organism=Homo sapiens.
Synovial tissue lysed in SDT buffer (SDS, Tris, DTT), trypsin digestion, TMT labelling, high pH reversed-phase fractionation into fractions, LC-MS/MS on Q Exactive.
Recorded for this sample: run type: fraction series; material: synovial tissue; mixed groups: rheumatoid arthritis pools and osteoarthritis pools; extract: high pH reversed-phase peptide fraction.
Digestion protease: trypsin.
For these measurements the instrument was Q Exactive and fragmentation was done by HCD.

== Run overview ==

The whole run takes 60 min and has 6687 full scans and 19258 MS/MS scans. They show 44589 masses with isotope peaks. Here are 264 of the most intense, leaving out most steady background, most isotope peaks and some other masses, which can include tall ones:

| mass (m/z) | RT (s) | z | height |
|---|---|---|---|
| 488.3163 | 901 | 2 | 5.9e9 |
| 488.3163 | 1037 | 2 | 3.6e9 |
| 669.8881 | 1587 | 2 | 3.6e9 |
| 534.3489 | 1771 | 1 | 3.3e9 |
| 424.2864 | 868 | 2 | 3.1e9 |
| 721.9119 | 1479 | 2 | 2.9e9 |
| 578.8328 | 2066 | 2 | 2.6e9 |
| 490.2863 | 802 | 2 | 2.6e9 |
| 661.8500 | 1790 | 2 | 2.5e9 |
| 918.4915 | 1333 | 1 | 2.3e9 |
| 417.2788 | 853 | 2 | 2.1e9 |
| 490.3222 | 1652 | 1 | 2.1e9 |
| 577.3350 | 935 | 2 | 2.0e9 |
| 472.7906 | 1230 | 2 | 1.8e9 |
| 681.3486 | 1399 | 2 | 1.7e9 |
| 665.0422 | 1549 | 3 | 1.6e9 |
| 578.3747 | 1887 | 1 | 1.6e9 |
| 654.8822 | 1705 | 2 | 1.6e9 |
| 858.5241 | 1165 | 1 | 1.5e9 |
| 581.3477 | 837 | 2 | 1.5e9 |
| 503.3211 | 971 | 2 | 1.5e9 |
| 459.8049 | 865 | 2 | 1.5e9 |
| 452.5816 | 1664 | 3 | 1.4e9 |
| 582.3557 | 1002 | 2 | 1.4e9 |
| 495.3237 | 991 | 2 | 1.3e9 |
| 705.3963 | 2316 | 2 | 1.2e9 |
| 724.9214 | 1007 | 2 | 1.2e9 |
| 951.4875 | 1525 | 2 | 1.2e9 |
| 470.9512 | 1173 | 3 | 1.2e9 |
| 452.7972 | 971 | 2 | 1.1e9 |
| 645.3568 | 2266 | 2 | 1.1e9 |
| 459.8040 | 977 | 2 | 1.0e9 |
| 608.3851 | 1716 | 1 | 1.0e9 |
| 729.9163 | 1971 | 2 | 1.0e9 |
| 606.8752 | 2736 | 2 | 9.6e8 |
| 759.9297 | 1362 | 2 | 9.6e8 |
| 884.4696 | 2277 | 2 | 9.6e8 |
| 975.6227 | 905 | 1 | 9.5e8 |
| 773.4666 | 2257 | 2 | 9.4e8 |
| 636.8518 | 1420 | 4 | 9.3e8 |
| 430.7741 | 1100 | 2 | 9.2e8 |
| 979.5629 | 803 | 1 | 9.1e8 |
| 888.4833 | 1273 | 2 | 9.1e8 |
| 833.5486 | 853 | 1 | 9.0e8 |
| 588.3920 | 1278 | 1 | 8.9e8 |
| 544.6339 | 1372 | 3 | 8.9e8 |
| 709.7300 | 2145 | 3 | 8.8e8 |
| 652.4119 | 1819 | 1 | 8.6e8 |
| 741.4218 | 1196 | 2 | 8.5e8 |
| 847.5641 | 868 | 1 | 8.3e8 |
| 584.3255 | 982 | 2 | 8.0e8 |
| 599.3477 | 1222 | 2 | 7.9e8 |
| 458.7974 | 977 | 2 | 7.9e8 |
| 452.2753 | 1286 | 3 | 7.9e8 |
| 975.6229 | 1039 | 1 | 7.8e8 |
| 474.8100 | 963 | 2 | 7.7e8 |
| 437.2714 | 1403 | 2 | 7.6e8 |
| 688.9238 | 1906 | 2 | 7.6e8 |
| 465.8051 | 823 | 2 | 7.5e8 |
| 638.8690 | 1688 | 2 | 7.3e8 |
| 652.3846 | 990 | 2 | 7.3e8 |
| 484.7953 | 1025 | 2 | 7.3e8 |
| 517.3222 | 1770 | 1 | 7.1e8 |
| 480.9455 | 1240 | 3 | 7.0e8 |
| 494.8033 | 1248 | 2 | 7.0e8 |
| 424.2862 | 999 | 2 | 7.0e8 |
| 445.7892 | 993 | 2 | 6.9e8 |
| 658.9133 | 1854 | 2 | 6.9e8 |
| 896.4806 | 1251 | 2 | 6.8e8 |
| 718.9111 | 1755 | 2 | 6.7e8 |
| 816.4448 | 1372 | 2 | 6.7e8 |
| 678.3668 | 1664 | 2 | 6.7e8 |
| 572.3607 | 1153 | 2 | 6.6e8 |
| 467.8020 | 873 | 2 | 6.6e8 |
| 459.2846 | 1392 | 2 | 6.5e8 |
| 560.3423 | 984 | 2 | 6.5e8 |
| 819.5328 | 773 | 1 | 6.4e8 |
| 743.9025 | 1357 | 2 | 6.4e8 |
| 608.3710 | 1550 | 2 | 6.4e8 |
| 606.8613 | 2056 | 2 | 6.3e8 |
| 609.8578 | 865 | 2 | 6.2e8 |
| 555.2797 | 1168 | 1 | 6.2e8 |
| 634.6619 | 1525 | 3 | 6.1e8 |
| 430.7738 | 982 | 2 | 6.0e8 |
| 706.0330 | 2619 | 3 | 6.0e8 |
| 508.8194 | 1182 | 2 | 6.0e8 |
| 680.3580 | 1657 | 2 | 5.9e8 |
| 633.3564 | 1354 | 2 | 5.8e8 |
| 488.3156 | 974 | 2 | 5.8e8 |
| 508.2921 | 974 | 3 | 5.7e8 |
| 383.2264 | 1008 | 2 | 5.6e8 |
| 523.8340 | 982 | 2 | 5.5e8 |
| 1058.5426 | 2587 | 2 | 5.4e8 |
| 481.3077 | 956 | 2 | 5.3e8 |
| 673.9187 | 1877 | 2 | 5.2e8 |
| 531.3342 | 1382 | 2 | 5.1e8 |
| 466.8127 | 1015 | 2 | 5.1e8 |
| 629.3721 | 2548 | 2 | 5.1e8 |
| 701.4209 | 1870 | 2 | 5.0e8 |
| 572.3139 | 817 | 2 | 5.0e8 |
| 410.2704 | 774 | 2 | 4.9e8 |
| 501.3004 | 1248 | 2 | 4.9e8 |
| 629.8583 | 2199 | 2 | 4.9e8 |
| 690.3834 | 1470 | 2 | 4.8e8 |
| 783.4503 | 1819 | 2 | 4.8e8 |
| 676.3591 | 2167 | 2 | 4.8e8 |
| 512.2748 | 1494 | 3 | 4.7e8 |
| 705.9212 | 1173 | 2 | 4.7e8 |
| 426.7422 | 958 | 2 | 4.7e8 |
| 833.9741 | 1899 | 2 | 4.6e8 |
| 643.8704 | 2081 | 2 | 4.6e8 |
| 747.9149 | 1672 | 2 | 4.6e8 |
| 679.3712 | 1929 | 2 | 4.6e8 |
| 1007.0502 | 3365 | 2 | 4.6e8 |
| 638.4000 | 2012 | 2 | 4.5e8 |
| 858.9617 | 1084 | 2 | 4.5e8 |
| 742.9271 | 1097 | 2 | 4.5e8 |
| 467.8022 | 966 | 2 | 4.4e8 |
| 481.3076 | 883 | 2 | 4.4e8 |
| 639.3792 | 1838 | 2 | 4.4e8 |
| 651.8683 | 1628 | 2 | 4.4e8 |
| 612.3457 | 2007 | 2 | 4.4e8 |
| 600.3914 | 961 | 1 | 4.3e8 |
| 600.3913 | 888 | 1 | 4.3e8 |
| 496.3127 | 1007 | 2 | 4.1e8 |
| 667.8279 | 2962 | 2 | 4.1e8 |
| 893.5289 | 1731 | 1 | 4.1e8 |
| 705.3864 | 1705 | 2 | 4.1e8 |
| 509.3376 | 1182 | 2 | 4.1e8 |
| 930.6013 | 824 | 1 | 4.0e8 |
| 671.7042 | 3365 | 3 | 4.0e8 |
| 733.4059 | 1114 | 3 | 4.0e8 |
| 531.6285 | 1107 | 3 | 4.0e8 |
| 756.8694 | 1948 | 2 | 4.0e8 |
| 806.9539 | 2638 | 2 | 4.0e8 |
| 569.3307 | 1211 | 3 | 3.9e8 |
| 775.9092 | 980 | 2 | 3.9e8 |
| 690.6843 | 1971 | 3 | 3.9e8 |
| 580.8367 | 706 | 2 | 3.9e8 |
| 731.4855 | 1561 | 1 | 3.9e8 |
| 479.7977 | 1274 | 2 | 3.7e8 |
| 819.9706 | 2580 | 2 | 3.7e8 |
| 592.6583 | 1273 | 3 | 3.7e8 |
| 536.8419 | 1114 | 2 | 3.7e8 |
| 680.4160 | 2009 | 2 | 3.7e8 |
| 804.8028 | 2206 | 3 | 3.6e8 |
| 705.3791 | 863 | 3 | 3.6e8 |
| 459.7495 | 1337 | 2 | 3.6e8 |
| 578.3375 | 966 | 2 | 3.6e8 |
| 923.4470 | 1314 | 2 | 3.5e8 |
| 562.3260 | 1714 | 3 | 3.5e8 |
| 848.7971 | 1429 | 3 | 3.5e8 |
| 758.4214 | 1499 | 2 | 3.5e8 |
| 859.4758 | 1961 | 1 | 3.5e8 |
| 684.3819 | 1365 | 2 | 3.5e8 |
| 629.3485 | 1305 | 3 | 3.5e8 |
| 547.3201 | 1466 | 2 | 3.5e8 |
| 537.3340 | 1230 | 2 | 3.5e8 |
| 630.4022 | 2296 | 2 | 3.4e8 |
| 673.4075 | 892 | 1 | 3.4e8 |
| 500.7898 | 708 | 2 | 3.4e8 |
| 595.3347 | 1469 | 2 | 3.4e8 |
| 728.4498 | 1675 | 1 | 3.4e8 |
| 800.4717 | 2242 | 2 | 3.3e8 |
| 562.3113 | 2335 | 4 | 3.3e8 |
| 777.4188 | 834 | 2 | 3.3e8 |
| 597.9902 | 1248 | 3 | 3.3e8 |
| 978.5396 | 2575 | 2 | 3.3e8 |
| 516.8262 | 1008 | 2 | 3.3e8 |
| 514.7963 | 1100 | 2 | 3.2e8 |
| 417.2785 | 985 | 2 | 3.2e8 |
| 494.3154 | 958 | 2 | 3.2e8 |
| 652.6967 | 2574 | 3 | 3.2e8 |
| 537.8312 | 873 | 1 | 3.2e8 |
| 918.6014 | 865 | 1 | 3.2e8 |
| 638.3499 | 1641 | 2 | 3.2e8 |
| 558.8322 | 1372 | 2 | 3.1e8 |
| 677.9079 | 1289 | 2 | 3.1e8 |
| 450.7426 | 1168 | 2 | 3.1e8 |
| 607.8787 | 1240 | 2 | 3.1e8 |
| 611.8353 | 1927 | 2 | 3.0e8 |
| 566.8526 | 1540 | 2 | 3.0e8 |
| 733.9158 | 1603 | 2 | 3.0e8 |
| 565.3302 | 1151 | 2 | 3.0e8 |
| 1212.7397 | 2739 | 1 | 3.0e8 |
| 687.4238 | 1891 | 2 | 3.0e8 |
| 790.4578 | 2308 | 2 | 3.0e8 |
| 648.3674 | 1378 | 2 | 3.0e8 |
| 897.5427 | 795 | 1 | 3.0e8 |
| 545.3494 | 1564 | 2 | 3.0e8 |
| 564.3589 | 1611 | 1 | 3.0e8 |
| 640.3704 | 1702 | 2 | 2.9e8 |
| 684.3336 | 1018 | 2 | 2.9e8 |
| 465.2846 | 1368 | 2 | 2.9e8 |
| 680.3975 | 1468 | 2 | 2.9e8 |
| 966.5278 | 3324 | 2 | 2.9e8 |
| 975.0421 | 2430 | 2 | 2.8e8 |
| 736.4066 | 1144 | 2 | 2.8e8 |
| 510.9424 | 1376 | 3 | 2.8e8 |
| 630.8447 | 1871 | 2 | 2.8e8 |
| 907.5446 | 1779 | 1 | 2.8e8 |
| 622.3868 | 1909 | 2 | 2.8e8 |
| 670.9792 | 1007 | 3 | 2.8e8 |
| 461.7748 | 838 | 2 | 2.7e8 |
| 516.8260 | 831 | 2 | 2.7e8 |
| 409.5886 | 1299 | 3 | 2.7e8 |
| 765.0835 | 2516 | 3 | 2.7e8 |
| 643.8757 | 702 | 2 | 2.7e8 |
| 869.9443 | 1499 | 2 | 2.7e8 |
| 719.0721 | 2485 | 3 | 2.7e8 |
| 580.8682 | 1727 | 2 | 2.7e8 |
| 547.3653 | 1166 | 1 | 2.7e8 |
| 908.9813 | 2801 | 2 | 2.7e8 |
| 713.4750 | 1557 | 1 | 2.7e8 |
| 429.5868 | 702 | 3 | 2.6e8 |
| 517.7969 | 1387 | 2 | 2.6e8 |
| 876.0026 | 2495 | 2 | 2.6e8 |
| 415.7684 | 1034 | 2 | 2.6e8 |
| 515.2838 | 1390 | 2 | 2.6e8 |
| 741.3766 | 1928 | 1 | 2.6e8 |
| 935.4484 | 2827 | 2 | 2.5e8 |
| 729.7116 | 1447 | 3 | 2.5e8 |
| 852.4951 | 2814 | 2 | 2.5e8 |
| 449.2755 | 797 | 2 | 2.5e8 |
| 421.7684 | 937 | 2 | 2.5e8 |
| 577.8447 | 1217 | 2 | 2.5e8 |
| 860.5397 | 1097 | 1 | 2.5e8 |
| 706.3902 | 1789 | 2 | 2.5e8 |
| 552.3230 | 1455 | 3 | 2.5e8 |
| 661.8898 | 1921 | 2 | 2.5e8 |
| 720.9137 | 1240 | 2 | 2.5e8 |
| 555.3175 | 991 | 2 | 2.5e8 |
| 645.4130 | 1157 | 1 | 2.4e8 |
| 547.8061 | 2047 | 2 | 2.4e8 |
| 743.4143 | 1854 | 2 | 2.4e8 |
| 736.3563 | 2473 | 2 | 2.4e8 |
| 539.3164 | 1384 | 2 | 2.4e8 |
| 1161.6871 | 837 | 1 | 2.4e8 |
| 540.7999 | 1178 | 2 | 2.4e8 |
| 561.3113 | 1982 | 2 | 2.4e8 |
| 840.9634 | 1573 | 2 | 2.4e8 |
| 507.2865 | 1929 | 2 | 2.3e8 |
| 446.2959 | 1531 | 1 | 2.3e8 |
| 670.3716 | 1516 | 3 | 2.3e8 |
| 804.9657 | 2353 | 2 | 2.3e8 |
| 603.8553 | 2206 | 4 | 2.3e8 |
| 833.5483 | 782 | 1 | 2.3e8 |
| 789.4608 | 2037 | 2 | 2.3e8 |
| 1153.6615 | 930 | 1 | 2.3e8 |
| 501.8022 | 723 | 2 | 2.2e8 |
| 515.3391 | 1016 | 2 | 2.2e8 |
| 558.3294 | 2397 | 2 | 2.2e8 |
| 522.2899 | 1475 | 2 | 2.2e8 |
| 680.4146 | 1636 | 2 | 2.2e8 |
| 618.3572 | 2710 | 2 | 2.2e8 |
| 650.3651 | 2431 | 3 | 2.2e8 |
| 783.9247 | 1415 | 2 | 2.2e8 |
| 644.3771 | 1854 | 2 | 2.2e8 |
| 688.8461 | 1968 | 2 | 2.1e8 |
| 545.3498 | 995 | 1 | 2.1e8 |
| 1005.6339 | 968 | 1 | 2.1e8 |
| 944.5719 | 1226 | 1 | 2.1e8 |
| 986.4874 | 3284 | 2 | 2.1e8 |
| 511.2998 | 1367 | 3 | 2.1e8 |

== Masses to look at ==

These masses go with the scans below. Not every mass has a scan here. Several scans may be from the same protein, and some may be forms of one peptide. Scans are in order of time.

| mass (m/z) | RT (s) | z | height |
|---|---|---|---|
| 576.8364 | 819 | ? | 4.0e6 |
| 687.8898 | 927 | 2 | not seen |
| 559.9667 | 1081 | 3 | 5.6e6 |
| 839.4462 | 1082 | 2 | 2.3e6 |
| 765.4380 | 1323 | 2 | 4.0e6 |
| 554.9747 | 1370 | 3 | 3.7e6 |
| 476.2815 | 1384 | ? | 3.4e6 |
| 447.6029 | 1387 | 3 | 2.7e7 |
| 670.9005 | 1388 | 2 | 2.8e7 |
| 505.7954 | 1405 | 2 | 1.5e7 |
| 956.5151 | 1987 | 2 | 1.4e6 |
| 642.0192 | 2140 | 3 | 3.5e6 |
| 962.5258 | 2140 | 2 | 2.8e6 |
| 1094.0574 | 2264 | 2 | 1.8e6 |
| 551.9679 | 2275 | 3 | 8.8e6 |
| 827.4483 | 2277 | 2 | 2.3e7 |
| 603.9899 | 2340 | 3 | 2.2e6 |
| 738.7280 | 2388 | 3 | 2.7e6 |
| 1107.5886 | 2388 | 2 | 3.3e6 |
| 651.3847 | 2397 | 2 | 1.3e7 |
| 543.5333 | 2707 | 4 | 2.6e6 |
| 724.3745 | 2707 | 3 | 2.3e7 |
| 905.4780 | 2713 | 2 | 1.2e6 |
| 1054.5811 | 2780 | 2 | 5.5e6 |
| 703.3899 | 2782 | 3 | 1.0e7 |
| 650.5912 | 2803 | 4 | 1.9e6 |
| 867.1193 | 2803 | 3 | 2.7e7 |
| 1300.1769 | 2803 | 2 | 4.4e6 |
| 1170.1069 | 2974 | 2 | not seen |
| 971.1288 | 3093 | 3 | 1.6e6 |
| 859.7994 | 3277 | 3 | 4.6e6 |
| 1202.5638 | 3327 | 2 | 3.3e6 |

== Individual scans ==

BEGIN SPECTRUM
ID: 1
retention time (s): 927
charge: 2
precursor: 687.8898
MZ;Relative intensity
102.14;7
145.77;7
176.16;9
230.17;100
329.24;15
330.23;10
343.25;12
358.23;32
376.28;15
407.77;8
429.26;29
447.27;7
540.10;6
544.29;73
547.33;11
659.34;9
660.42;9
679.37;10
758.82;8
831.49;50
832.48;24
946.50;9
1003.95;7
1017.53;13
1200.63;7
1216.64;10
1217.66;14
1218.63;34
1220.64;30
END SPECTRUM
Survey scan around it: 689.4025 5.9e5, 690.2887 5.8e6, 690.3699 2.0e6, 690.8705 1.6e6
Fragment assignments: {"y1 +K(+229.16)": 376.28, "y3 +GN": 547.33, "y4 +L": 660.42, "y6 +GN": 831.49, "y7 +N(+0.98)": 946.50, "y8 +A": 1017.53, "b1 +(+229.16)-Q": 358.23, "b2 +A": 429.26, "b3 +N(+0.98)": 544.29, "a1": 330.23, "parent-NH3^2": 679.37, "cleaved tag": 230.17}
Leading candidate: (+229.16)-QAN(+0.98)GNLGNK(+229.16)
Assignment confidence: almost certain

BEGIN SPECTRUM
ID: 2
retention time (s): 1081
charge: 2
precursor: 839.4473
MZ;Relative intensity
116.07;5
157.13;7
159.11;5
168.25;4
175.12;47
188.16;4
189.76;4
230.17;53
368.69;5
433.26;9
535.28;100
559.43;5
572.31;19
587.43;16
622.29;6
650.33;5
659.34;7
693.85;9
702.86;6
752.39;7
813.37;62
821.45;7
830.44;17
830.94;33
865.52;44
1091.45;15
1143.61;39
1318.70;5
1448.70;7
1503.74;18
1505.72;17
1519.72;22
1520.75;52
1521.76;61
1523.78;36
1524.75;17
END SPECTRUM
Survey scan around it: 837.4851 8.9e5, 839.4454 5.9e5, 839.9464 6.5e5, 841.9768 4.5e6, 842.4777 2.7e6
Fragment assignments: {"y1 +R": 175.12, "y5": 535.28, "y7 +YD": 813.37, "y9 +YD": 1091.45, "b1 +(+229.16)-K(+229.16)": 587.43, "b3 +YD": 865.52, "b5 +YD": 1143.61, "b5^2": 572.31, "b7^2 +SS": 659.34, "b8^2 +S": 702.86, "b9^2 +V": 752.39, "b7-H2O^2": 650.33, "b8-H2O^2": 693.85, "a1": 559.43, "parent-H2O^2": 830.44, "parent-NH3^2": 830.94, "cleaved tag": 230.17}
Leading candidate: (+229.16)-K(+229.16)YDYDSSSVR
Assignment confidence: almost certain

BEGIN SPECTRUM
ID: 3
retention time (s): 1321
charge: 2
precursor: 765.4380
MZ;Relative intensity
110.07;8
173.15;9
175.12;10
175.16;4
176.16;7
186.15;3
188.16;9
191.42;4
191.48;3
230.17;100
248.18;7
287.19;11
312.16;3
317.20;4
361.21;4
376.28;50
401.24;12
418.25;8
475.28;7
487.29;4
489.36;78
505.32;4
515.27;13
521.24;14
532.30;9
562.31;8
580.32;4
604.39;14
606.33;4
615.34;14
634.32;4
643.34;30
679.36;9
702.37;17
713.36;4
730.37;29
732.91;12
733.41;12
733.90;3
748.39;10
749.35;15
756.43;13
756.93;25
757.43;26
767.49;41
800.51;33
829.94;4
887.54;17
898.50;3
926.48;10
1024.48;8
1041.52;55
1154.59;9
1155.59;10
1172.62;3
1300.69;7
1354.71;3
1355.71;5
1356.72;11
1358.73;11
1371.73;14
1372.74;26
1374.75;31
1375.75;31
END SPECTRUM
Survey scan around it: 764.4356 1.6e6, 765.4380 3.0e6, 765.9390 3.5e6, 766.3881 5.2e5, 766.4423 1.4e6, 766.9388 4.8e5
Fragment assignments: {"y1 +K(+229.16)": 376.28, "y2 +I": 489.36, "y3 +D": 604.39, "y5 +PV": 800.51, "y6 +S": 887.54, "b1 +(+229.16)-G": 287.19, "b2 +N": 401.24, "b3 +N": 515.27, "b4 +Q": 643.34, "b5 +S": 730.37, "b7 +PV": 926.48, "b8 +D": 1041.52, "b9 +I": 1154.59, "b8-NH3": 1024.48, "a3": 487.29, "a4": 615.34, "a5": 702.37, "a7": 898.50, "parent-H2O^2": 756.43, "parent-NH3^2": 756.93, "int(PVD)": 312.16, "cleaved tag": 230.17, "parent-NH3^2+i": 757.43, "b9+i": 1155.59}
Leading candidate: (+229.16)-GNNQSPVDIK(+229.16)
Assignment confidence: almost certain

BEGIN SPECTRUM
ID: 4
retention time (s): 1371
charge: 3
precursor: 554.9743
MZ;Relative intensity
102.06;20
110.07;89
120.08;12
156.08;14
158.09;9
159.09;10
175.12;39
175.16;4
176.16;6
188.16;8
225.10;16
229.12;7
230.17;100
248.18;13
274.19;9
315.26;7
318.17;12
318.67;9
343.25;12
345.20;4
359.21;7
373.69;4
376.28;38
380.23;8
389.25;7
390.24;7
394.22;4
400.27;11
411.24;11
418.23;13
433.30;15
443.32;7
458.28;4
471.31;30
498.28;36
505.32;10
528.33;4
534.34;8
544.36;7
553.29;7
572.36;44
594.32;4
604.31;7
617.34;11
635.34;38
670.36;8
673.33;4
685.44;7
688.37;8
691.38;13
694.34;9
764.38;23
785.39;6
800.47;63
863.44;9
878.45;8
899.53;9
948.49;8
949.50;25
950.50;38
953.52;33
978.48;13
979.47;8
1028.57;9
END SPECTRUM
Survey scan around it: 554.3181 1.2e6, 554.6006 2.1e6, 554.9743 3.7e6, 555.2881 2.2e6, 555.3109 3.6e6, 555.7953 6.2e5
Fragment assignments: {"y1 +R": 175.12, "y2 +V": 274.19, "y3 +H": 411.24, "y4 +S": 498.28, "y5 +H": 635.34, "y5^2": 318.17, "y6 +E": 764.38, "y7 +V": 863.44, "y8 +D": 978.48, "b1 +(+229.16)-L": 343.25, "b2 +G": 400.27, "b3 +A": 471.31, "b4 +T": 572.36, "b5 +I": 685.44, "b6 +D": 800.47, "b7 +V": 899.53, "y1-NH3": 158.09, "y3-NH3": 394.22, "y6-H2O^2": 373.69, "a1": 315.26, "a3": 443.32, "int(HS)": 225.10, "int(ID)": 229.12, "Imm-E": 102.06, "Imm-H": 110.07, "cleaved tag": 230.17}
Leading candidate: (+229.16)-LGATIDVEHSHVR
Assignment confidence: almost certain

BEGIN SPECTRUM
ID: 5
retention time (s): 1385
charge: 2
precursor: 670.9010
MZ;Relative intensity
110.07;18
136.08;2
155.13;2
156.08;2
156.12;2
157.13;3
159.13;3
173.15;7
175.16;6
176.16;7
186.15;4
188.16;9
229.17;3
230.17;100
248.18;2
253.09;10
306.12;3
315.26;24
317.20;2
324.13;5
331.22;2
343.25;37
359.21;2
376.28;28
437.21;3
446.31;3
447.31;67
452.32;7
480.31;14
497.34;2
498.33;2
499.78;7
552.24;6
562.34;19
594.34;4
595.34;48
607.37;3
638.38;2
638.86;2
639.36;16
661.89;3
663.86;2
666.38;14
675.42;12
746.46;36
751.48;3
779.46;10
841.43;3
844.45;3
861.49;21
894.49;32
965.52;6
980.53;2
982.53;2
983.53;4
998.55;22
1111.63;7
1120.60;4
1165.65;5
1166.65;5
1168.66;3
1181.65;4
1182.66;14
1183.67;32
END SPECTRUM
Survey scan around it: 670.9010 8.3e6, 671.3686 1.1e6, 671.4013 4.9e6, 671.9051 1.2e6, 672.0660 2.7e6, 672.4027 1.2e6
Fragment assignments: {"y1 +K(+229.16)": 376.28, "y2 +A": 447.31, "y3 +D": 562.34, "y4 +L": 675.42, "y5 +A": 746.46, "y6 +D": 861.49, "y7 +H": 998.55, "y7^2": 499.78, "b1 +(+229.16)-L": 343.25, "b2 +H": 480.31, "b3 +D": 595.34, "b4 +A": 666.38, "b5 +L": 779.46, "b6 +D": 894.49, "b7 +A": 965.52, "y7-H2O": 980.53, "a1": 315.26, "a2": 452.32, "a4": 638.38, "parent-H2O^2": 661.89, "int(HD)": 253.09, "int(HDA)": 324.13, "int(HDAL)": 437.21, "Imm-H": 110.07, "cleaved tag": 230.17}
Leading candidate: (+229.16)-LHDALDAK(+229.16)
Assignment confidence: almost certain

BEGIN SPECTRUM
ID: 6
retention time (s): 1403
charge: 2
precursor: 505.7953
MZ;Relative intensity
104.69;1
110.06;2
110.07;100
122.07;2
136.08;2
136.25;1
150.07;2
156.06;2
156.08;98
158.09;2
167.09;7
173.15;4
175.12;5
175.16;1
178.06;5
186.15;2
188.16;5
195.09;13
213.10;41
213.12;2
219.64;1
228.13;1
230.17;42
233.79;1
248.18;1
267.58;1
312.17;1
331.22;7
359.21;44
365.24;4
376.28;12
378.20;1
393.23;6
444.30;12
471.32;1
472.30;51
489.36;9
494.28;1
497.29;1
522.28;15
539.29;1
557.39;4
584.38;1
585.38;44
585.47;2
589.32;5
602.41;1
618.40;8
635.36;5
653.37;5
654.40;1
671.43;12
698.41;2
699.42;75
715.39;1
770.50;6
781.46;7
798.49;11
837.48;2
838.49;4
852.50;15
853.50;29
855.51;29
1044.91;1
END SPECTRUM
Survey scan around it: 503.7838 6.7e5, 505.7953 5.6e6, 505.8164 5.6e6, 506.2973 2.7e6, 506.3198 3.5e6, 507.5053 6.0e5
Fragment assignments: {"y1 +H": 156.08, "y2 +G": 213.10, "y3 +V": 312.17, "y5 +IN": 539.29, "b1 +(+229.16)-E": 359.21, "b2 +I": 472.30, "b3 +I": 585.38, "b4 +N": 699.42, "b5 +V": 798.49, "b6 +G": 855.51, "y2-H2O": 195.09, "y6-NH3": 635.36, "b5-NH3": 781.46, "b6-NH3": 838.49, "a1": 331.22, "a2": 444.30, "a3": 557.39, "a4": 671.43, "a5": 770.50, "int(IN)": 228.13, "Imm-H": 110.07, "cleaved tag": 230.17}
Leading candidate: (+229.16)-EIINVGH
Assignment confidence: highly likely

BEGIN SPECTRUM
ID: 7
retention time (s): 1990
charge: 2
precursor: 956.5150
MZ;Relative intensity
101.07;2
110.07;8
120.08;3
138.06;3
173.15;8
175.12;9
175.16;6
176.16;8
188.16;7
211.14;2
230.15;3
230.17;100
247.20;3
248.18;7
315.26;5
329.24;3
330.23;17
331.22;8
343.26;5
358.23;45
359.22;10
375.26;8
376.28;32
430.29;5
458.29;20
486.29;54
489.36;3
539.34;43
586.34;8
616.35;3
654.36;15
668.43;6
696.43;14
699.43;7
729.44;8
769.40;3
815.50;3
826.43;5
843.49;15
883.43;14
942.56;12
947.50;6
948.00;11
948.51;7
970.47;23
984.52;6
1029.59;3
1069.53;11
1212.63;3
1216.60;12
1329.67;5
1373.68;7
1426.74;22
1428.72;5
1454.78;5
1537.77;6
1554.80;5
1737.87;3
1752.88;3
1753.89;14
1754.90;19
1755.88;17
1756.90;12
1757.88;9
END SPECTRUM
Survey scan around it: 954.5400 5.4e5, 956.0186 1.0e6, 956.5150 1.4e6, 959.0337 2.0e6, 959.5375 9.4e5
Fragment assignments: {"y1 +K(+229.16)": 376.28, "y2 +Y": 539.34, "y3 +D": 654.36, "y4 +D": 769.40, "y6 +GG": 883.43, "y7 +S": 970.47, "y8 +V": 1069.53, "y9 +F": 1216.60, "y10 +L": 1329.67, "y11 +P": 1426.74, "y12 +Q": 1554.80, "b1 +(+229.16)-Q": 358.23, "b2 +Q": 486.29, "b4 +PL": 696.43, "b5 +F": 843.49, "b6 +V": 942.56, "b7 +S": 1029.59, "b11": 1373.68, "y12-NH3": 1537.77, "a1": 330.23, "a2": 458.29, "a4": 668.43, "a5": 815.50, "parent-H2O^2": 947.50, "parent-NH3^2": 948.00, "int(PL)": 211.14, "Imm-Q": 101.07, "Imm-F": 120.08, "cleaved tag": 230.17}
Leading candidate: (+229.16)-QQPLFVSGGDDYK(+229.16)
Assignment confidence: almost certain

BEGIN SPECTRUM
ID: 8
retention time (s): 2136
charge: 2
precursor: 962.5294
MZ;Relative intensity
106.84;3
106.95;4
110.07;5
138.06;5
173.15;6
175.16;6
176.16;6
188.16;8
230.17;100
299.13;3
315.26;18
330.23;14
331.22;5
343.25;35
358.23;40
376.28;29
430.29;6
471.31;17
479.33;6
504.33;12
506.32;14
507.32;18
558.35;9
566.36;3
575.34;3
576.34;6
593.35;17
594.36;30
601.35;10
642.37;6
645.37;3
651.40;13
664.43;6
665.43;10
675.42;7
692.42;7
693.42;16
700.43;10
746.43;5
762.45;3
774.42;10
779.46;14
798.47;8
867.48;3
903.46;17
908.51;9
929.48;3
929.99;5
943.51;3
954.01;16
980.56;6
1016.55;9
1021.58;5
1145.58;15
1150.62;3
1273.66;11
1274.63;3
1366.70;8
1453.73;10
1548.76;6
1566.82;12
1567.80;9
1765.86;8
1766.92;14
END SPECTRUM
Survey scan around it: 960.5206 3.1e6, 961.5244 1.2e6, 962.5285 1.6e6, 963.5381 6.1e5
Fragment assignments: {"y1 +K(+229.16)": 376.28, "y2 +Q": 504.33, "y3 +F": 651.40, "y4 +Q": 779.46, "y5 +E": 908.51, "y6 +L": 1021.58, "y7 +E": 1150.62, "y9 +SE": 1366.70, "y10 +S": 1453.73, "y11 +L": 1566.82, "b1 +(+229.16)-Q": 358.23, "b2 +L": 471.31, "b3 +S": 558.35, "b4 +S": 645.37, "b5 +E": 774.42, "b6 +E": 903.46, "b7 +L": 1016.55, "b8 +E": 1145.58, "b9 +Q": 1273.66, "b11 +FQ": 1548.76, "a1": 330.23, "a5": 746.43, "parent-NH3^2": 954.01, "cleaved tag": 230.17}
Leading candidate: (+229.16)-QLSSEELEQFQK(+229.16)
Assignment confidence: almost certain

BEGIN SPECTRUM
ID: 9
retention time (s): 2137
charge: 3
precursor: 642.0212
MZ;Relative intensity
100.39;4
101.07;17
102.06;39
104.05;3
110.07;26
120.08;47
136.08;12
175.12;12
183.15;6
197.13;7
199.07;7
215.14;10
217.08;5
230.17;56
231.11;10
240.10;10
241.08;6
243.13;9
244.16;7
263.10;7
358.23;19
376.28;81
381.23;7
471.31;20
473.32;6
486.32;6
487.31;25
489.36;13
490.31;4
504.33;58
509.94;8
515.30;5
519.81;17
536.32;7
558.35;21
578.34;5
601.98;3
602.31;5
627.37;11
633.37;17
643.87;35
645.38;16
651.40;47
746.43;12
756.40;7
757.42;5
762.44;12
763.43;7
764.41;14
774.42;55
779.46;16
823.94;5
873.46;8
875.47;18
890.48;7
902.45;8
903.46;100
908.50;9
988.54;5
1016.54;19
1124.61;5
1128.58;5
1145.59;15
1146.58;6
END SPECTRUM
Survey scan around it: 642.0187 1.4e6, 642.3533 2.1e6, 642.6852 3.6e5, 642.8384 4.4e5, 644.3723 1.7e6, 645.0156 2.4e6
Same neutral mass as scan 8, at another charge and at about the same time. The peaks in common include that scan's b6, b7, b8, y1, y2, y3, y4 and y5.
Fragment assignments: {"y1 +K(+229.16)": 376.28, "y2 +Q": 504.33, "y3 +F": 651.40, "y4 +Q": 779.46, "y5 +E": 908.50, "b1 +(+229.16)-Q": 358.23, "b2 +L": 471.31, "b3 +S": 558.35, "b4 +S": 645.38, "b5 +E": 774.42, "b6 +E": 903.46, "b7 +L": 1016.54, "b8 +E": 1145.59, "y2-H2O": 486.32, "y2-NH3": 487.31, "y2-NH3^2": 244.16, "y4-NH3": 762.44, "b4-H2O": 627.37, "b5-H2O": 756.40, "a5": 746.43, "a6": 875.47, "int(SE-H2O)": 199.07, "int(EL-CO)": 215.14, "int(SE)": 217.08, "int(EL)": 243.13, "Imm-Q": 101.07, "Imm-E": 102.06, "Imm-F": 120.08, "cleaved tag": 230.17}
Leading candidate: (+229.16)-QLSSEELEQFQK(+229.16)
Assignment confidence: almost certain

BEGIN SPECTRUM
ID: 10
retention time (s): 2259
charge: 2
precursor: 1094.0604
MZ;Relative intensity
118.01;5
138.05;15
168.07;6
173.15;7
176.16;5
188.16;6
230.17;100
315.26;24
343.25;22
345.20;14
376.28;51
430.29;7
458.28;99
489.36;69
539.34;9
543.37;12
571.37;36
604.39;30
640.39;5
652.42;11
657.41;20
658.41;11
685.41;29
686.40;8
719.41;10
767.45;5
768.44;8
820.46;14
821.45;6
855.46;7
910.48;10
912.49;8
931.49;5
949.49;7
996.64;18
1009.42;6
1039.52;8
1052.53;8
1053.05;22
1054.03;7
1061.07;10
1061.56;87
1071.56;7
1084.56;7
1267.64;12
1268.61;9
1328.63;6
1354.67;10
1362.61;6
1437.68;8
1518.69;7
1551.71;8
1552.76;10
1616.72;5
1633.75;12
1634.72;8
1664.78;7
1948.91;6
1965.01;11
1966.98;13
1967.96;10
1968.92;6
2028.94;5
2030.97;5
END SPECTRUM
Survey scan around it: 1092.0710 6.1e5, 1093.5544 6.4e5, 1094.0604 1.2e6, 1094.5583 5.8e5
Fragment assignments: {"y1 +K(+229.16)": 376.28, "y2 +Y": 539.34, "y3 +I": 652.42, "y4 +D": 767.45, "b1 +(+229.16)-D": 345.20, "b2 +L": 458.28, "b3 +I": 571.37, "b6 +SHD": 910.48, "b7 +E": 1039.52, "y11-CH4SO": 1552.76, "b4-H2O": 640.39, "a2": 430.29, "a3": 543.37, "cleaved tag": 230.17}
Leading candidate: (+229.16)-DLISHDEM(+15.99)FSDIYK(+229.16)
Assignment confidence: almost certain
Probably mixed in: (+229.16)-IDINM(+15.99)SGFNETDDLK(+229.16) (2+, m/z 1093.56): y2 489.36, y3 604.39, b4 685.41, y4 719.41, y5 820.46, y9 1267.64, y10 1354.67

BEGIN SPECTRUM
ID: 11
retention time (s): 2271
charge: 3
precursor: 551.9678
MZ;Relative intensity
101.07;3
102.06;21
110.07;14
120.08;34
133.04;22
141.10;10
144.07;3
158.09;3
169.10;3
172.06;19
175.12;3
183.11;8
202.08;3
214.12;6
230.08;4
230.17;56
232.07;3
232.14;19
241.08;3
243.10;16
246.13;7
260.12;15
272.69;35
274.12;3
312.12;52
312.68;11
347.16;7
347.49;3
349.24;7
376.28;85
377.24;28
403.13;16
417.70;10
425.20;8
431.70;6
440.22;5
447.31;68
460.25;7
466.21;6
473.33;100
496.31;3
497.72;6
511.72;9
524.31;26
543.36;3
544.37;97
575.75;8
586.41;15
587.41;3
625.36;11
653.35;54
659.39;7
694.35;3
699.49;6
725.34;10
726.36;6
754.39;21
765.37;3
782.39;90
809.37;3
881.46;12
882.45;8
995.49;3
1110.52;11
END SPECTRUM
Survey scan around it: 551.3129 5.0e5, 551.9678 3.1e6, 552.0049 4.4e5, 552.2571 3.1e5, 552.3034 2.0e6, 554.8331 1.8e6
Fragment assignments: {"y1 +K(+229.16)": 376.28, "y2 +A": 447.31, "y3 +P": 544.37, "y3^2": 272.69, "y4 +D": 659.39, "b1 +(+229.16)-F": 377.24, "b2 +F": 524.31, "b3 +E": 653.35, "b4 +E": 782.39, "b5 +V": 881.46, "b6 +N": 995.49, "b7 +D": 1110.52, "a1": 349.24, "a2": 496.31, "a3": 625.36, "a4": 754.39, "int(PA-CO)": 141.10, "int(PA)": 169.10, "int(ND-CO)": 202.08, "int(VN)": 214.12, "int(ND)": 230.08, "Imm-E": 102.06, "Imm-F": 120.08, "cleaved tag": 230.17}
Leading candidate: (+229.16)-FFEEVNDPAK(+229.16)
Assignment confidence: almost certain

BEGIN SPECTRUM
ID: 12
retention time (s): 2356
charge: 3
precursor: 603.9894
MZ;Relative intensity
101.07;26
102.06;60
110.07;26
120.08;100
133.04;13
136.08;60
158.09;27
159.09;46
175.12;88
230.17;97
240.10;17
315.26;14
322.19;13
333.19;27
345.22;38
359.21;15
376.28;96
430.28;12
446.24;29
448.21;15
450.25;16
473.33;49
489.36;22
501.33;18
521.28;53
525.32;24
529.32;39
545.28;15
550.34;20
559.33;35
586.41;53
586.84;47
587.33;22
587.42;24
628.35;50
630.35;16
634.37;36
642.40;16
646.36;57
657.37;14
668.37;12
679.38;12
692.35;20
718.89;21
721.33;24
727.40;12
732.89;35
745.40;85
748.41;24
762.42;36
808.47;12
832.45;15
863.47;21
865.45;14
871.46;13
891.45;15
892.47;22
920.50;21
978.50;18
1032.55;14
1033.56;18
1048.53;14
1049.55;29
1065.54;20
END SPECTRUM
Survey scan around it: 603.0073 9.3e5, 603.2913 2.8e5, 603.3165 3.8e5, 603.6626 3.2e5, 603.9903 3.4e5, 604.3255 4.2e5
Fragment assignments: {"y1 +R": 175.12, "y2 +F": 322.19, "y3 +Q": 450.25, "y4 +A": 521.28, "y5 +L": 634.37, "y6 +Q": 762.42, "y7 +E": 891.45, "y8 +S": 978.50, "y9 +S": 1065.54, "b1 +(+229.16)-E": 359.21, "b2 +S": 446.24, "b3 +I": 559.33, "b4 +S": 646.36, "b6 +VS": 832.45, "b8 +SE": 1048.53, "y1-NH3": 158.09, "y6-NH3": 745.40, "b4-H2O": 628.35, "Imm-Q": 101.07, "Imm-E": 102.06, "Imm-F": 120.08, "cleaved tag": 230.17}
Leading candidate: (+229.16)-ESISVSSEQLAQFR
Assignment confidence: almost certain

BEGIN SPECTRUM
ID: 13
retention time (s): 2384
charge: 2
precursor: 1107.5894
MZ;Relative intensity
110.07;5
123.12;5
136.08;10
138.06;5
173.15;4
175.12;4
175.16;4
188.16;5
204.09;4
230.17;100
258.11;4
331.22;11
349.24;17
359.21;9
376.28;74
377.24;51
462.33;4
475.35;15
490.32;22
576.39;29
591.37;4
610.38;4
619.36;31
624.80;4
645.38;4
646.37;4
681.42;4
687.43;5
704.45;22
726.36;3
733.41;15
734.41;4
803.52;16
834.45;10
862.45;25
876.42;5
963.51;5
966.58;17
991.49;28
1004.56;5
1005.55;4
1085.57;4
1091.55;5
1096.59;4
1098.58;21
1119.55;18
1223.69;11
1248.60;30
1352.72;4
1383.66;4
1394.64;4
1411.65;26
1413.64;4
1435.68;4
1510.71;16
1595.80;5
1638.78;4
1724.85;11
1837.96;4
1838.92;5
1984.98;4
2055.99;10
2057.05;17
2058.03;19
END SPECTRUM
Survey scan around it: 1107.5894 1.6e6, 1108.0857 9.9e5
Fragment assignments: {"y1 +K(+229.16)": 376.28, "y2 +V": 475.35, "y3 +T": 576.39, "y4 +Q": 704.45, "y5 +V": 803.52, "y6 +Y": 966.58, "y8 +QE": 1223.69, "y9 +E": 1352.72, "y11 +NE": 1595.80, "y12 +E": 1724.85, "y13 +I": 1837.96, "b1 +(+229.16)-F": 377.24, "b2 +I": 490.32, "b3 +E": 619.36, "b4 +N": 733.41, "b5 +E": 862.45, "b6 +E": 991.49, "b7 +Q": 1119.55, "b8 +E": 1248.60, "b9 +Y": 1411.65, "b10 +V": 1510.71, "b11 +Q": 1638.78, "b13 +TV": 1838.92, "y4-NH3": 687.43, "b9-NH3": 1394.64, "a1": 349.24, "a2": 462.33, "a3": 591.37, "a5": 834.45, "a7": 1091.55, "a9": 1383.66, "parent-H2O^2": 1098.58, "int(EQ)": 258.11, "Imm-Y": 136.08, "cleaved tag": 230.17}
Leading candidate: (+229.16)-FIENEEQEYVQTVK(+229.16)
Assignment confidence: almost certain

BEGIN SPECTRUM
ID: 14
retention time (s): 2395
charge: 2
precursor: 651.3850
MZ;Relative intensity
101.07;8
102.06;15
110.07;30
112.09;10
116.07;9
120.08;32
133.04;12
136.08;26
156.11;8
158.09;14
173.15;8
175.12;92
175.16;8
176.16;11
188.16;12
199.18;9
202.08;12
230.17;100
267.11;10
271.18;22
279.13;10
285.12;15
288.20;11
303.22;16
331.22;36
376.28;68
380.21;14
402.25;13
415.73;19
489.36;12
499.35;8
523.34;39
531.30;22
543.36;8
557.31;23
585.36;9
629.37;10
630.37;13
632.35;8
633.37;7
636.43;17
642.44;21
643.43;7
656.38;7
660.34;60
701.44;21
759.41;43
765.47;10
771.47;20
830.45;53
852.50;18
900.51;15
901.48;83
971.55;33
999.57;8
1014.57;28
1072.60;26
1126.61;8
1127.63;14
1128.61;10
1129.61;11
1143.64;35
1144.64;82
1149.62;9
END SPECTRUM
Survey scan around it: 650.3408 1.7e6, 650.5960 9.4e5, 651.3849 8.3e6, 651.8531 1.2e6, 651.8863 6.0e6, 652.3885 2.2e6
Fragment assignments: {"y1 +R": 175.12, "y2 +I": 288.20, "y5 +AAL": 543.36, "y7 +EV": 771.47, "y8 +E": 900.51, "y9 +A": 971.55, "b1 +(+229.16)-T": 331.22, "b2 +A": 402.25, "b3 +E": 531.30, "b4 +E": 660.34, "b5 +V": 759.41, "b6 +A": 830.45, "b7 +A": 901.48, "b8 +L": 1014.57, "y1-NH3": 158.09, "y2-NH3": 271.18, "a1": 303.22, "a4": 632.35, "Imm-E": 102.06, "Imm-R-NH3": 112.09, "cleaved tag": 230.17}
Leading candidate: (+229.16)-TAEEVAALIR
Assignment confidence: almost certain

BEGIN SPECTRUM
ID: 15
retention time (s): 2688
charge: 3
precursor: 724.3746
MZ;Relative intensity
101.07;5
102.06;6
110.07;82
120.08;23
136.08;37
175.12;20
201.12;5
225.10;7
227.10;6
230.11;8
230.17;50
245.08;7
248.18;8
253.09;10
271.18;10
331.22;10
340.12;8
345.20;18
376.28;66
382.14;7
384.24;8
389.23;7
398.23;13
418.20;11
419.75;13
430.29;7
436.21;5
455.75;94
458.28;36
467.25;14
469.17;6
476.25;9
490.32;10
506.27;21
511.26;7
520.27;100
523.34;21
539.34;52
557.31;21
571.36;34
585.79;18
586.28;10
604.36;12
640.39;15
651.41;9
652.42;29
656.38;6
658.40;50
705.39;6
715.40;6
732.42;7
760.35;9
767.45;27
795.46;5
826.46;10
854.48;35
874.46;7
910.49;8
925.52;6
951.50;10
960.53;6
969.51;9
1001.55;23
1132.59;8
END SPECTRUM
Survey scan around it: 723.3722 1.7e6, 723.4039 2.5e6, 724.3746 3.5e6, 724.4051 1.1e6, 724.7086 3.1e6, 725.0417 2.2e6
Compared with scan 10, the neutral mass is about 16.00 Da lighter. Recurring here: scan 10's b1, b2, b3, b6, y1, y2, y3 and y4.
Fragment assignments: {"y1 +K(+229.16)": 376.28, "y2 +Y": 539.34, "y3 +I": 652.42, "y4 +D": 767.45, "y5 +S": 854.48, "y6 +F": 1001.55, "y7 +M": 1132.59, "b1 +(+229.16)-D": 345.20, "b2 +L": 458.28, "b3 +I": 571.36, "b4 +S": 658.40, "b5 +H": 795.46, "b5^2": 398.23, "b6 +D": 910.49, "b6^2": 455.75, "b7^2 +E": 520.27, "b8^2 +M": 585.79, "b11^2 +FSD": 760.35, "b4-H2O": 640.39, "b5-H2O^2": 389.23, "b7-H2O^2": 511.26, "a2": 430.29, "int(IS)": 201.12, "int(SH)": 225.10, "int(DE)": 245.08, "int(HD)": 253.09, "int(SHD)": 340.12, "int(HDE)": 382.14, "int(SHDE)": 469.17, "Imm-E": 102.06, "Imm-H": 110.07, "Imm-F": 120.08, "Imm-Y": 136.08, "cleaved tag": 230.17}
Leading candidate: (+229.16)-DLISHDEMFSDIYK(+229.16)
Assignment confidence: almost certain

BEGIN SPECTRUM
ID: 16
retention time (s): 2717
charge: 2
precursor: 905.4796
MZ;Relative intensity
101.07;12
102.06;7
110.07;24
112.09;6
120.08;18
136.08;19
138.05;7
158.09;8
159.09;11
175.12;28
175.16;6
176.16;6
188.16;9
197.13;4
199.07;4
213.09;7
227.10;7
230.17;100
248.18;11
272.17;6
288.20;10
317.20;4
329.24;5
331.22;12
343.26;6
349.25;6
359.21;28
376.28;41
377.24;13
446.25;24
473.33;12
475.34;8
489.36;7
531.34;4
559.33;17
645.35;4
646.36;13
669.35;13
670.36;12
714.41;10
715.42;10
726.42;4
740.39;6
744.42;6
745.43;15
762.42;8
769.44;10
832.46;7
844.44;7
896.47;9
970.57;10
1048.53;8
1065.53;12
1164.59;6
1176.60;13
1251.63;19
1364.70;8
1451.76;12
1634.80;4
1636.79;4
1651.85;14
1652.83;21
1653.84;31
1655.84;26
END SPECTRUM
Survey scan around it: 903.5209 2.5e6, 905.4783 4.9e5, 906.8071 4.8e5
Same neutral mass as scan 12, in a different charge state, but 6 min later. The peaks in common include scan 12's b2, b3, b4, b6, b8, y1, y6 and y9.
Fragment assignments: {"y1 +R": 175.12, "y6": 762.42, "y9 +SSE": 1065.53, "y10 +V": 1164.59, "y11 +S": 1251.63, "y12 +I": 1364.70, "y13 +S": 1451.76, "b1 +(+229.16)-E": 359.21, "b2 +S": 446.25, "b3 +I": 559.33, "b4 +S": 646.36, "b5 +V": 745.43, "b6 +S": 832.46, "b8 +SE": 1048.53, "b9 +Q": 1176.60, "y1-NH3": 158.09, "a1": 331.22, "a3": 531.34, "parent-H2O^2": 896.47, "Imm-Q": 101.07, "Imm-E": 102.06, "Imm-R-NH3": 112.09, "Imm-F": 120.08, "cleaved tag": 230.17}
Leading candidate: (+229.16)-ESISVSSEQLAQFR
Assignment confidence: almost certain

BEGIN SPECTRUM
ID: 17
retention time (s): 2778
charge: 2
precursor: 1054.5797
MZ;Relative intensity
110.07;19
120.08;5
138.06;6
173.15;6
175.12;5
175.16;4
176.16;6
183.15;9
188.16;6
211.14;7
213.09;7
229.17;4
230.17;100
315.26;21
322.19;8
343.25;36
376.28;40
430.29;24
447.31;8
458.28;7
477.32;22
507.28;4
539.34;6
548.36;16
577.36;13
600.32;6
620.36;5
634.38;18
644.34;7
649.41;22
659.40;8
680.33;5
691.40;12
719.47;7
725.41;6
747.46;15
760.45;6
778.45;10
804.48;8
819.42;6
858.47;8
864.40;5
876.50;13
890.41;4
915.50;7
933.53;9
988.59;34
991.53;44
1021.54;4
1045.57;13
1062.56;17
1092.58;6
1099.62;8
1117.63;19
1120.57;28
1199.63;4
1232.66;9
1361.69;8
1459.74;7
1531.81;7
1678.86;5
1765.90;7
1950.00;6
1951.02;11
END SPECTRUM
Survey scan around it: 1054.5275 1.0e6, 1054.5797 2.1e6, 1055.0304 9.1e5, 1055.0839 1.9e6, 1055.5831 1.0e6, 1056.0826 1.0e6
Fragment assignments: {"y1 +K(+229.16)": 376.28, "y2 +T": 477.32, "y3 +A": 548.36, "y4 +T": 649.41, "y5 +E": 778.45, "y7 +PL": 988.59, "y8 +E": 1117.63, "y9 +D": 1232.66, "y10 +E": 1361.69, "y12 +GL": 1531.81, "y13 +F": 1678.86, "y14 +S": 1765.90, "b1 +(+229.16)-L": 343.25, "b2 +S": 430.29, "b3 +F": 577.36, "b4 +G": 634.38, "b5 +L": 747.46, "b6 +E": 876.50, "b7 +D": 991.53, "b8 +E": 1120.57, "b11 +PLE": 1459.74, "y8-H2O": 1099.62, "a1": 315.26, "a5": 719.47, "a8": 1092.58, "parent-H2O^2": 1045.57, "int(PL-CO)": 183.15, "int(PL)": 211.14, "Imm-F": 120.08, "cleaved tag": 230.17}
Leading candidate: (+229.16)-LSFGLEDEPLETATK(+229.16)
Assignment confidence: almost certain

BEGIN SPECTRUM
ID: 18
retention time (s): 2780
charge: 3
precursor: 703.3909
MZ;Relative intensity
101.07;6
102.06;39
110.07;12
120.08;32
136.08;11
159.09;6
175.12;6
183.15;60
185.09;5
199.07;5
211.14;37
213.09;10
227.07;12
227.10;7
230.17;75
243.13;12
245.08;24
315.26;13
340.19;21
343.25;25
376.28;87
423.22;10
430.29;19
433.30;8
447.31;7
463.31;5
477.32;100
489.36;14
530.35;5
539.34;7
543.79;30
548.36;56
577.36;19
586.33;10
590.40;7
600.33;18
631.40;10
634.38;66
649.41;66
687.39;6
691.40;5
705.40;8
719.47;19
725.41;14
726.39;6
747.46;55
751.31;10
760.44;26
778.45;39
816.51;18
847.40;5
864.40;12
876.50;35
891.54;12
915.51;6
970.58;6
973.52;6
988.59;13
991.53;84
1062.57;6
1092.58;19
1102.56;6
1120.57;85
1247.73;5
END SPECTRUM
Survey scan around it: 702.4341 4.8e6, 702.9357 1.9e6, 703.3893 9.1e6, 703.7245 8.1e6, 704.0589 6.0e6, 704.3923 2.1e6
Same neutral mass as scan 17, in a different charge state and at about the same time. The peaks in common include scan 17's b7, b8, y1, y2, y3, y4, y5 and y7.
Fragment assignments: {"y1 +K(+229.16)": 376.28, "y2 +T": 477.32, "y3 +A": 548.36, "y4 +T": 649.41, "y5 +E": 778.45, "y6 +L": 891.54, "y7 +P": 988.59, "b1 +(+229.16)-L": 343.25, "b2 +S": 430.29, "b3 +F": 577.36, "b4 +G": 634.38, "b5 +L": 747.46, "b6 +E": 876.50, "b7 +D": 991.53, "b8 +E": 1120.57, "y3-H2O": 530.35, "y4-H2O": 631.40, "y5-H2O": 760.44, "y7-H2O": 970.58, "b7-H2O": 973.52, "b8-H2O": 1102.56, "a1": 315.26, "a5": 719.47, "a8": 1092.58, "int(PL-CO)": 183.15, "int(PL)": 211.14, "int(ED-H2O)": 227.07, "int(EP)": 227.10, "int(LE)": 243.13, "int(ED)": 245.08, "int(EPL)": 340.19, "Imm-E": 102.06, "Imm-F": 120.08, "cleaved tag": 230.17}
Leading candidate: (+229.16)-LSFGLEDEPLETATK(+229.16)
Assignment confidence: almost certain

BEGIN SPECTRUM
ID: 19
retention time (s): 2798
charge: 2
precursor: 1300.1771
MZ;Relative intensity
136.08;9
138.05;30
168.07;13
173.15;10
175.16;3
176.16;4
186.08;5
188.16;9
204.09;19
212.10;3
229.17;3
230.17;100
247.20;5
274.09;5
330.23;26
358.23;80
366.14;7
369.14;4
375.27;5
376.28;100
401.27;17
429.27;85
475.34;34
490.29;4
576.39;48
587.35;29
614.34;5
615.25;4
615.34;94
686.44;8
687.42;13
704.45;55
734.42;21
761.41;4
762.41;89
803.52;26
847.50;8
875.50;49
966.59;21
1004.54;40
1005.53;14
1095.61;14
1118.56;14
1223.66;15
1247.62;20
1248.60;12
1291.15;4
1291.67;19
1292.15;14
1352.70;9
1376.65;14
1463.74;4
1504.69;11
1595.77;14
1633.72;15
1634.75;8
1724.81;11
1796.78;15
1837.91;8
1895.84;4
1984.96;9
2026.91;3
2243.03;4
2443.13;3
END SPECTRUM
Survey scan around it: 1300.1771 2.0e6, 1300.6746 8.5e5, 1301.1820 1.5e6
Relative to scan 13, the neutral mass is about 385.18 Da heavier. Recurring here: that scan's y1, y2, y3, y4, y5 and y6. Shifted by that mass: scan 13's b1 to 762.41 (b4 here), b2 to 875.50 (b5 here), b3 to 1004.54 (b6 here), b5 to 1247.62 (b8 here).
Fragment assignments: {"y1 +K(+229.16)": 376.28, "y2 +V": 475.34, "y3 +T": 576.39, "y4 +Q": 704.45, "y5 +V": 803.52, "y6 +Y": 966.59, "y7 +E": 1095.61, "y13": 1837.91, "b1 +(+229.16)-Q": 358.23, "b2 +A": 429.27, "b3 +W": 615.34, "b4 +F": 762.41, "b5 +I": 875.50, "b6 +E": 1004.54, "b8 +NE": 1247.62, "y4-H2O": 686.44, "y4-NH3": 687.42, "y10-H2O": 1463.74, "a1": 330.23, "a2": 401.27, "a3": 587.35, "a4": 734.42, "a5": 847.50, "parent-H2O^2": 1291.15, "parent-NH3^2": 1291.67, "Imm-Y": 136.08, "cleaved tag": 230.17}
Leading candidate: (+229.16)-QAWFIENEEQEYVQTVK(+229.16)
Assignment confidence: almost certain

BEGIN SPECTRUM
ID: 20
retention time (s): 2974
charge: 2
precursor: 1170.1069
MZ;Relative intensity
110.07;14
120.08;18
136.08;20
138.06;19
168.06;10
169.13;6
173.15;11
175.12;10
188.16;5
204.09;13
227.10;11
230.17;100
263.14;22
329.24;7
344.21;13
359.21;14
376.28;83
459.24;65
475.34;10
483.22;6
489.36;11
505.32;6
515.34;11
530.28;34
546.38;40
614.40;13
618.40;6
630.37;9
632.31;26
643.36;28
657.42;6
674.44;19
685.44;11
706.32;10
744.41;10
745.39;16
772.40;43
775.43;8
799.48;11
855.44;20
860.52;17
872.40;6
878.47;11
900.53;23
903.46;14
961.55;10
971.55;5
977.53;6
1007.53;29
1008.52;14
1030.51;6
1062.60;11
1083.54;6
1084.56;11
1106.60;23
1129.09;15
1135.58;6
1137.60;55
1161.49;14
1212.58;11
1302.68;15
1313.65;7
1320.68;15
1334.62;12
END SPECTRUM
Fragment assignments: {"y1 +K(+229.16)": 376.28, "y2 +L": 489.36, "y3 +G": 546.38, "y4 +Q": 674.44, "y5 +W": 860.52, "y9": 1320.68, "b1 +(+229.16)-N": 344.21, "b2 +D": 459.24, "b3 +A": 530.28, "b4 +L": 643.36, "b5 +E": 772.40, "y4-NH3": 657.42, "y9-H2O": 1302.68, "b6-CH4SO": 855.44, "a5": 744.41, "parent-CH4SO^2": 1137.60, "cleaved tag": 230.17}
Leading candidate: (+229.16)-NDALEM(+15.99)VEETTWQGLK(+229.16) at M+1
Assignment confidence: almost certain

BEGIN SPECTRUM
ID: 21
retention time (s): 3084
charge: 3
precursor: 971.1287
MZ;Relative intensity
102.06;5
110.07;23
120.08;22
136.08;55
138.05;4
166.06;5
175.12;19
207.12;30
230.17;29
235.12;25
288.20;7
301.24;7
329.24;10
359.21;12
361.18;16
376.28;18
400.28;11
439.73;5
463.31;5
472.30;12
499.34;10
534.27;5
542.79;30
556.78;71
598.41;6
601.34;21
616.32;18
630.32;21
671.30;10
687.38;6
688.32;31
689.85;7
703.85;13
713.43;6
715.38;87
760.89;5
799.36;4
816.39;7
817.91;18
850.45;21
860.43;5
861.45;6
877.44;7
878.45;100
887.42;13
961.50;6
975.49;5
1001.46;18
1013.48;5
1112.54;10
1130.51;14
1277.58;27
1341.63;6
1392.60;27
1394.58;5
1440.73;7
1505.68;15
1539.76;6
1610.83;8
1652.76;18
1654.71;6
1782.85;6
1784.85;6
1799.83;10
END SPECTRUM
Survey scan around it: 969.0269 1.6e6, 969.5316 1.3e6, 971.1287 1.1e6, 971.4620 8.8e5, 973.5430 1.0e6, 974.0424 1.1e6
Fragment assignments: {"y1 +R": 175.12, "y3 +GE": 361.18, "y6 +PTE": 688.32, "y7 +Q": 816.39, "y8 +A": 887.42, "y9 +N": 1001.46, "y10 +E": 1130.51, "y11 +F": 1277.58, "y12 +D": 1392.60, "y13 +L": 1505.68, "y14 +F": 1652.76, "y15 +F": 1799.83, "b1 +(+229.16)-E": 359.21, "b2 +I": 472.30, "b3 +E": 601.34, "b4 +N": 715.38, "b5 +Y": 878.45, "b6 +P": 975.49, "b7 +H": 1112.54, "b7^2": 556.78, "b8^2 +F": 630.32, "b9^2 +F": 703.85, "b11^2 +LD": 817.91, "y6-NH3": 671.30, "y7-NH3": 799.36, "b5-H2O": 860.43, "a4": 687.38, "a5": 850.45, "int(PH-CO)": 207.12, "int(PH)": 235.12, "Imm-E": 102.06, "Imm-H": 110.07, "Imm-F": 120.08, "Imm-Y": 136.08, "cleaved tag": 230.17}
Leading candidate: (+229.16)-EIENYPHFFLDFENAQPTEGER
Assignment confidence: almost certain

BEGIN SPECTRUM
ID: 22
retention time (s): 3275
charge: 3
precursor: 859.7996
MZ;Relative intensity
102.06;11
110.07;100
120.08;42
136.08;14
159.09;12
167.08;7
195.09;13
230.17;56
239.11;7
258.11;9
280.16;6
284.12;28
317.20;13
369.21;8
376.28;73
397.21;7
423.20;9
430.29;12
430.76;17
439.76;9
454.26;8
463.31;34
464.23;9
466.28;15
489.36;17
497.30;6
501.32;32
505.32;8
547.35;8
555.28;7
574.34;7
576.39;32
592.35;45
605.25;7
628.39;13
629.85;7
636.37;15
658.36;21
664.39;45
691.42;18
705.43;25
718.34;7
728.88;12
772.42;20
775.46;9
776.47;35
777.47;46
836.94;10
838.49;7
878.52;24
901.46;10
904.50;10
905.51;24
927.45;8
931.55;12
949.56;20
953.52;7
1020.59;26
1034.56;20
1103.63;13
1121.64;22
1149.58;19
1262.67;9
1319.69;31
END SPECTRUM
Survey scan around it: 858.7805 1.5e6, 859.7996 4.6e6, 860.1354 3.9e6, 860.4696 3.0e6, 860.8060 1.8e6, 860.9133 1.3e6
Fragment assignments: {"y1 +K(+229.16)": 376.28, "y2 +L": 489.36, "y3 +S": 576.39, "y4 +E": 705.43, "y5 +A": 776.47, "y6 +E": 905.51, "y7 +E": 1034.56, "y8 +D": 1149.58, "y9 +L": 1262.67, "y10 +G": 1319.69, "y11^2 +H": 728.88, "b1 +(+229.16)-S": 317.20, "b2 +L": 430.29, "b3 +A": 501.32, "b4 +Y": 664.39, "b5 +L": 777.47, "b6 +T": 878.52, "b7 +A": 949.56, "b8 +A": 1020.59, "b9 +T": 1121.64, "b10^2 +H": 629.85, "b11^2 +G": 658.36, "b13^2 +LD": 772.42, "b14^2 +E": 836.94, "b15^2 +E": 901.46, "b7-H2O": 931.55, "b9-H2O": 1103.63, "int(HG)": 195.09, "int(TH)": 239.11, "int(HGLD)": 423.20, "Imm-E": 102.06, "Imm-H": 110.07, "Imm-Y": 136.08, "cleaved tag": 230.17}
Leading candidate: (+229.16)-SLAYLTAATHGLDEEAESLK(+229.16)
Assignment confidence: almost certain

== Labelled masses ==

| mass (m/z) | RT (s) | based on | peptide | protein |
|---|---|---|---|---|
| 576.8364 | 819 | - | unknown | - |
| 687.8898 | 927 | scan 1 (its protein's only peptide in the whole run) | (+229.16)-QAN(+0.98)GNLGNK(+229.16) | ANK1 (rests on one peptide) |
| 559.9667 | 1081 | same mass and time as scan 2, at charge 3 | (+229.16)-K(+229.16)YDYDSSSVR | NIBAN2 |
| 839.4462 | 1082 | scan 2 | (+229.16)-K(+229.16)YDYDSSSVR | NIBAN2 |
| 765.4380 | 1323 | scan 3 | (+229.16)-GNNQSPVDIK(+229.16) | CA1 |
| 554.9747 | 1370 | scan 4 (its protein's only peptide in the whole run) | (+229.16)-LGATIDVEHSHVR | RRAGA (rests on one peptide) |
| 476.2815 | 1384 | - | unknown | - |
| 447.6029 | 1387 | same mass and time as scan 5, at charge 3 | (+229.16)-LHDALDAK(+229.16) | FH |
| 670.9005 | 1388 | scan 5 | (+229.16)-LHDALDAK(+229.16) | FH |
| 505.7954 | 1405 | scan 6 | (+229.16)-EIINVGH | CA1 |
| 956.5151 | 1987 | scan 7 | (+229.16)-QQPLFVSGGDDYK(+229.16) | COPA |
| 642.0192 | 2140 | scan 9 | (+229.16)-QLSSEELEQFQK(+229.16) | IARS1 |
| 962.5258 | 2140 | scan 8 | (+229.16)-QLSSEELEQFQK(+229.16) | IARS1 |
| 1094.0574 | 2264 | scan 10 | (+229.16)-DLISHDEM(+15.99)FSDIYK(+229.16) | TPT1 |
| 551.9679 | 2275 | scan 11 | (+229.16)-FFEEVNDPAK(+229.16) | ACADVL |
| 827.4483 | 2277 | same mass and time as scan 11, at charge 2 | (+229.16)-FFEEVNDPAK(+229.16) | ACADVL |
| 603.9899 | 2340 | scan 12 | (+229.16)-ESISVSSEQLAQFR | CA1 |
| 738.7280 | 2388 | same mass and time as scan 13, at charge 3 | (+229.16)-FIENEEQEYVQTVK(+229.16) | ANXA1 |
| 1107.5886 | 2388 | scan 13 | (+229.16)-FIENEEQEYVQTVK(+229.16) | ANXA1 |
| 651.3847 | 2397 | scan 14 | (+229.16)-TAEEVAALIR | PRPF8 |
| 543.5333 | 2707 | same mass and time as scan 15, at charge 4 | (+229.16)-DLISHDEMFSDIYK(+229.16) | TPT1 |
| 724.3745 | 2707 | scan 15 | (+229.16)-DLISHDEMFSDIYK(+229.16) | TPT1 |
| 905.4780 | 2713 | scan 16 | (+229.16)-ESISVSSEQLAQFR | CA1 |
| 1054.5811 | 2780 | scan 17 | (+229.16)-LSFGLEDEPLETATK(+229.16) | ERLIN2 |
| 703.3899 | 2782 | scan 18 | (+229.16)-LSFGLEDEPLETATK(+229.16) | ERLIN2 |
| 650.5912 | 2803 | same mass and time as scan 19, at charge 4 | (+229.16)-QAWFIENEEQEYVQTVK(+229.16) | ANXA1 |
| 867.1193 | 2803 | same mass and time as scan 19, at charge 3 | (+229.16)-QAWFIENEEQEYVQTVK(+229.16) | ANXA1 |
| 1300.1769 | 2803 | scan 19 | (+229.16)-QAWFIENEEQEYVQTVK(+229.16) | ANXA1 |
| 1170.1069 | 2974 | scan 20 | (+229.16)-NDALEM(+15.99)VEETTWQGLK(+229.16) at M+1 | ACADVL |
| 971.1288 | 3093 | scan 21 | (+229.16)-EIENYPHFFLDFENAQPTEGER | CYRIA |
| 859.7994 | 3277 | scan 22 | (+229.16)-SLAYLTAATHGLDEEAESLK(+229.16) | COPA |
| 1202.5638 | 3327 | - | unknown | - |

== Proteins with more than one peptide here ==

- Scans 3, 6, 12 and 16: 3 peptides of Carbonic anhydrase 1 (CA1, P00915). These scans cover residues 26-35, 59-65 and 215-228 of its 261 residues.
- Scans 7 and 22: 2 peptides of Coatomer subunit alpha (COPA, P53621). These scans cover residues 62-74 and 756-775 of its 1224 residues.
- Scans 11 and 20: 2 peptides of Very long-chain specific acyl-CoA dehydrogenase, mitochondrial (ACADVL, P49748). These scans cover residues 112-137 of its 655 residues.
- Scans 13 and 19: 2 peptides of Annexin A1 (ANXA1, P04083). These scans cover residues 10-26 of its 346 residues.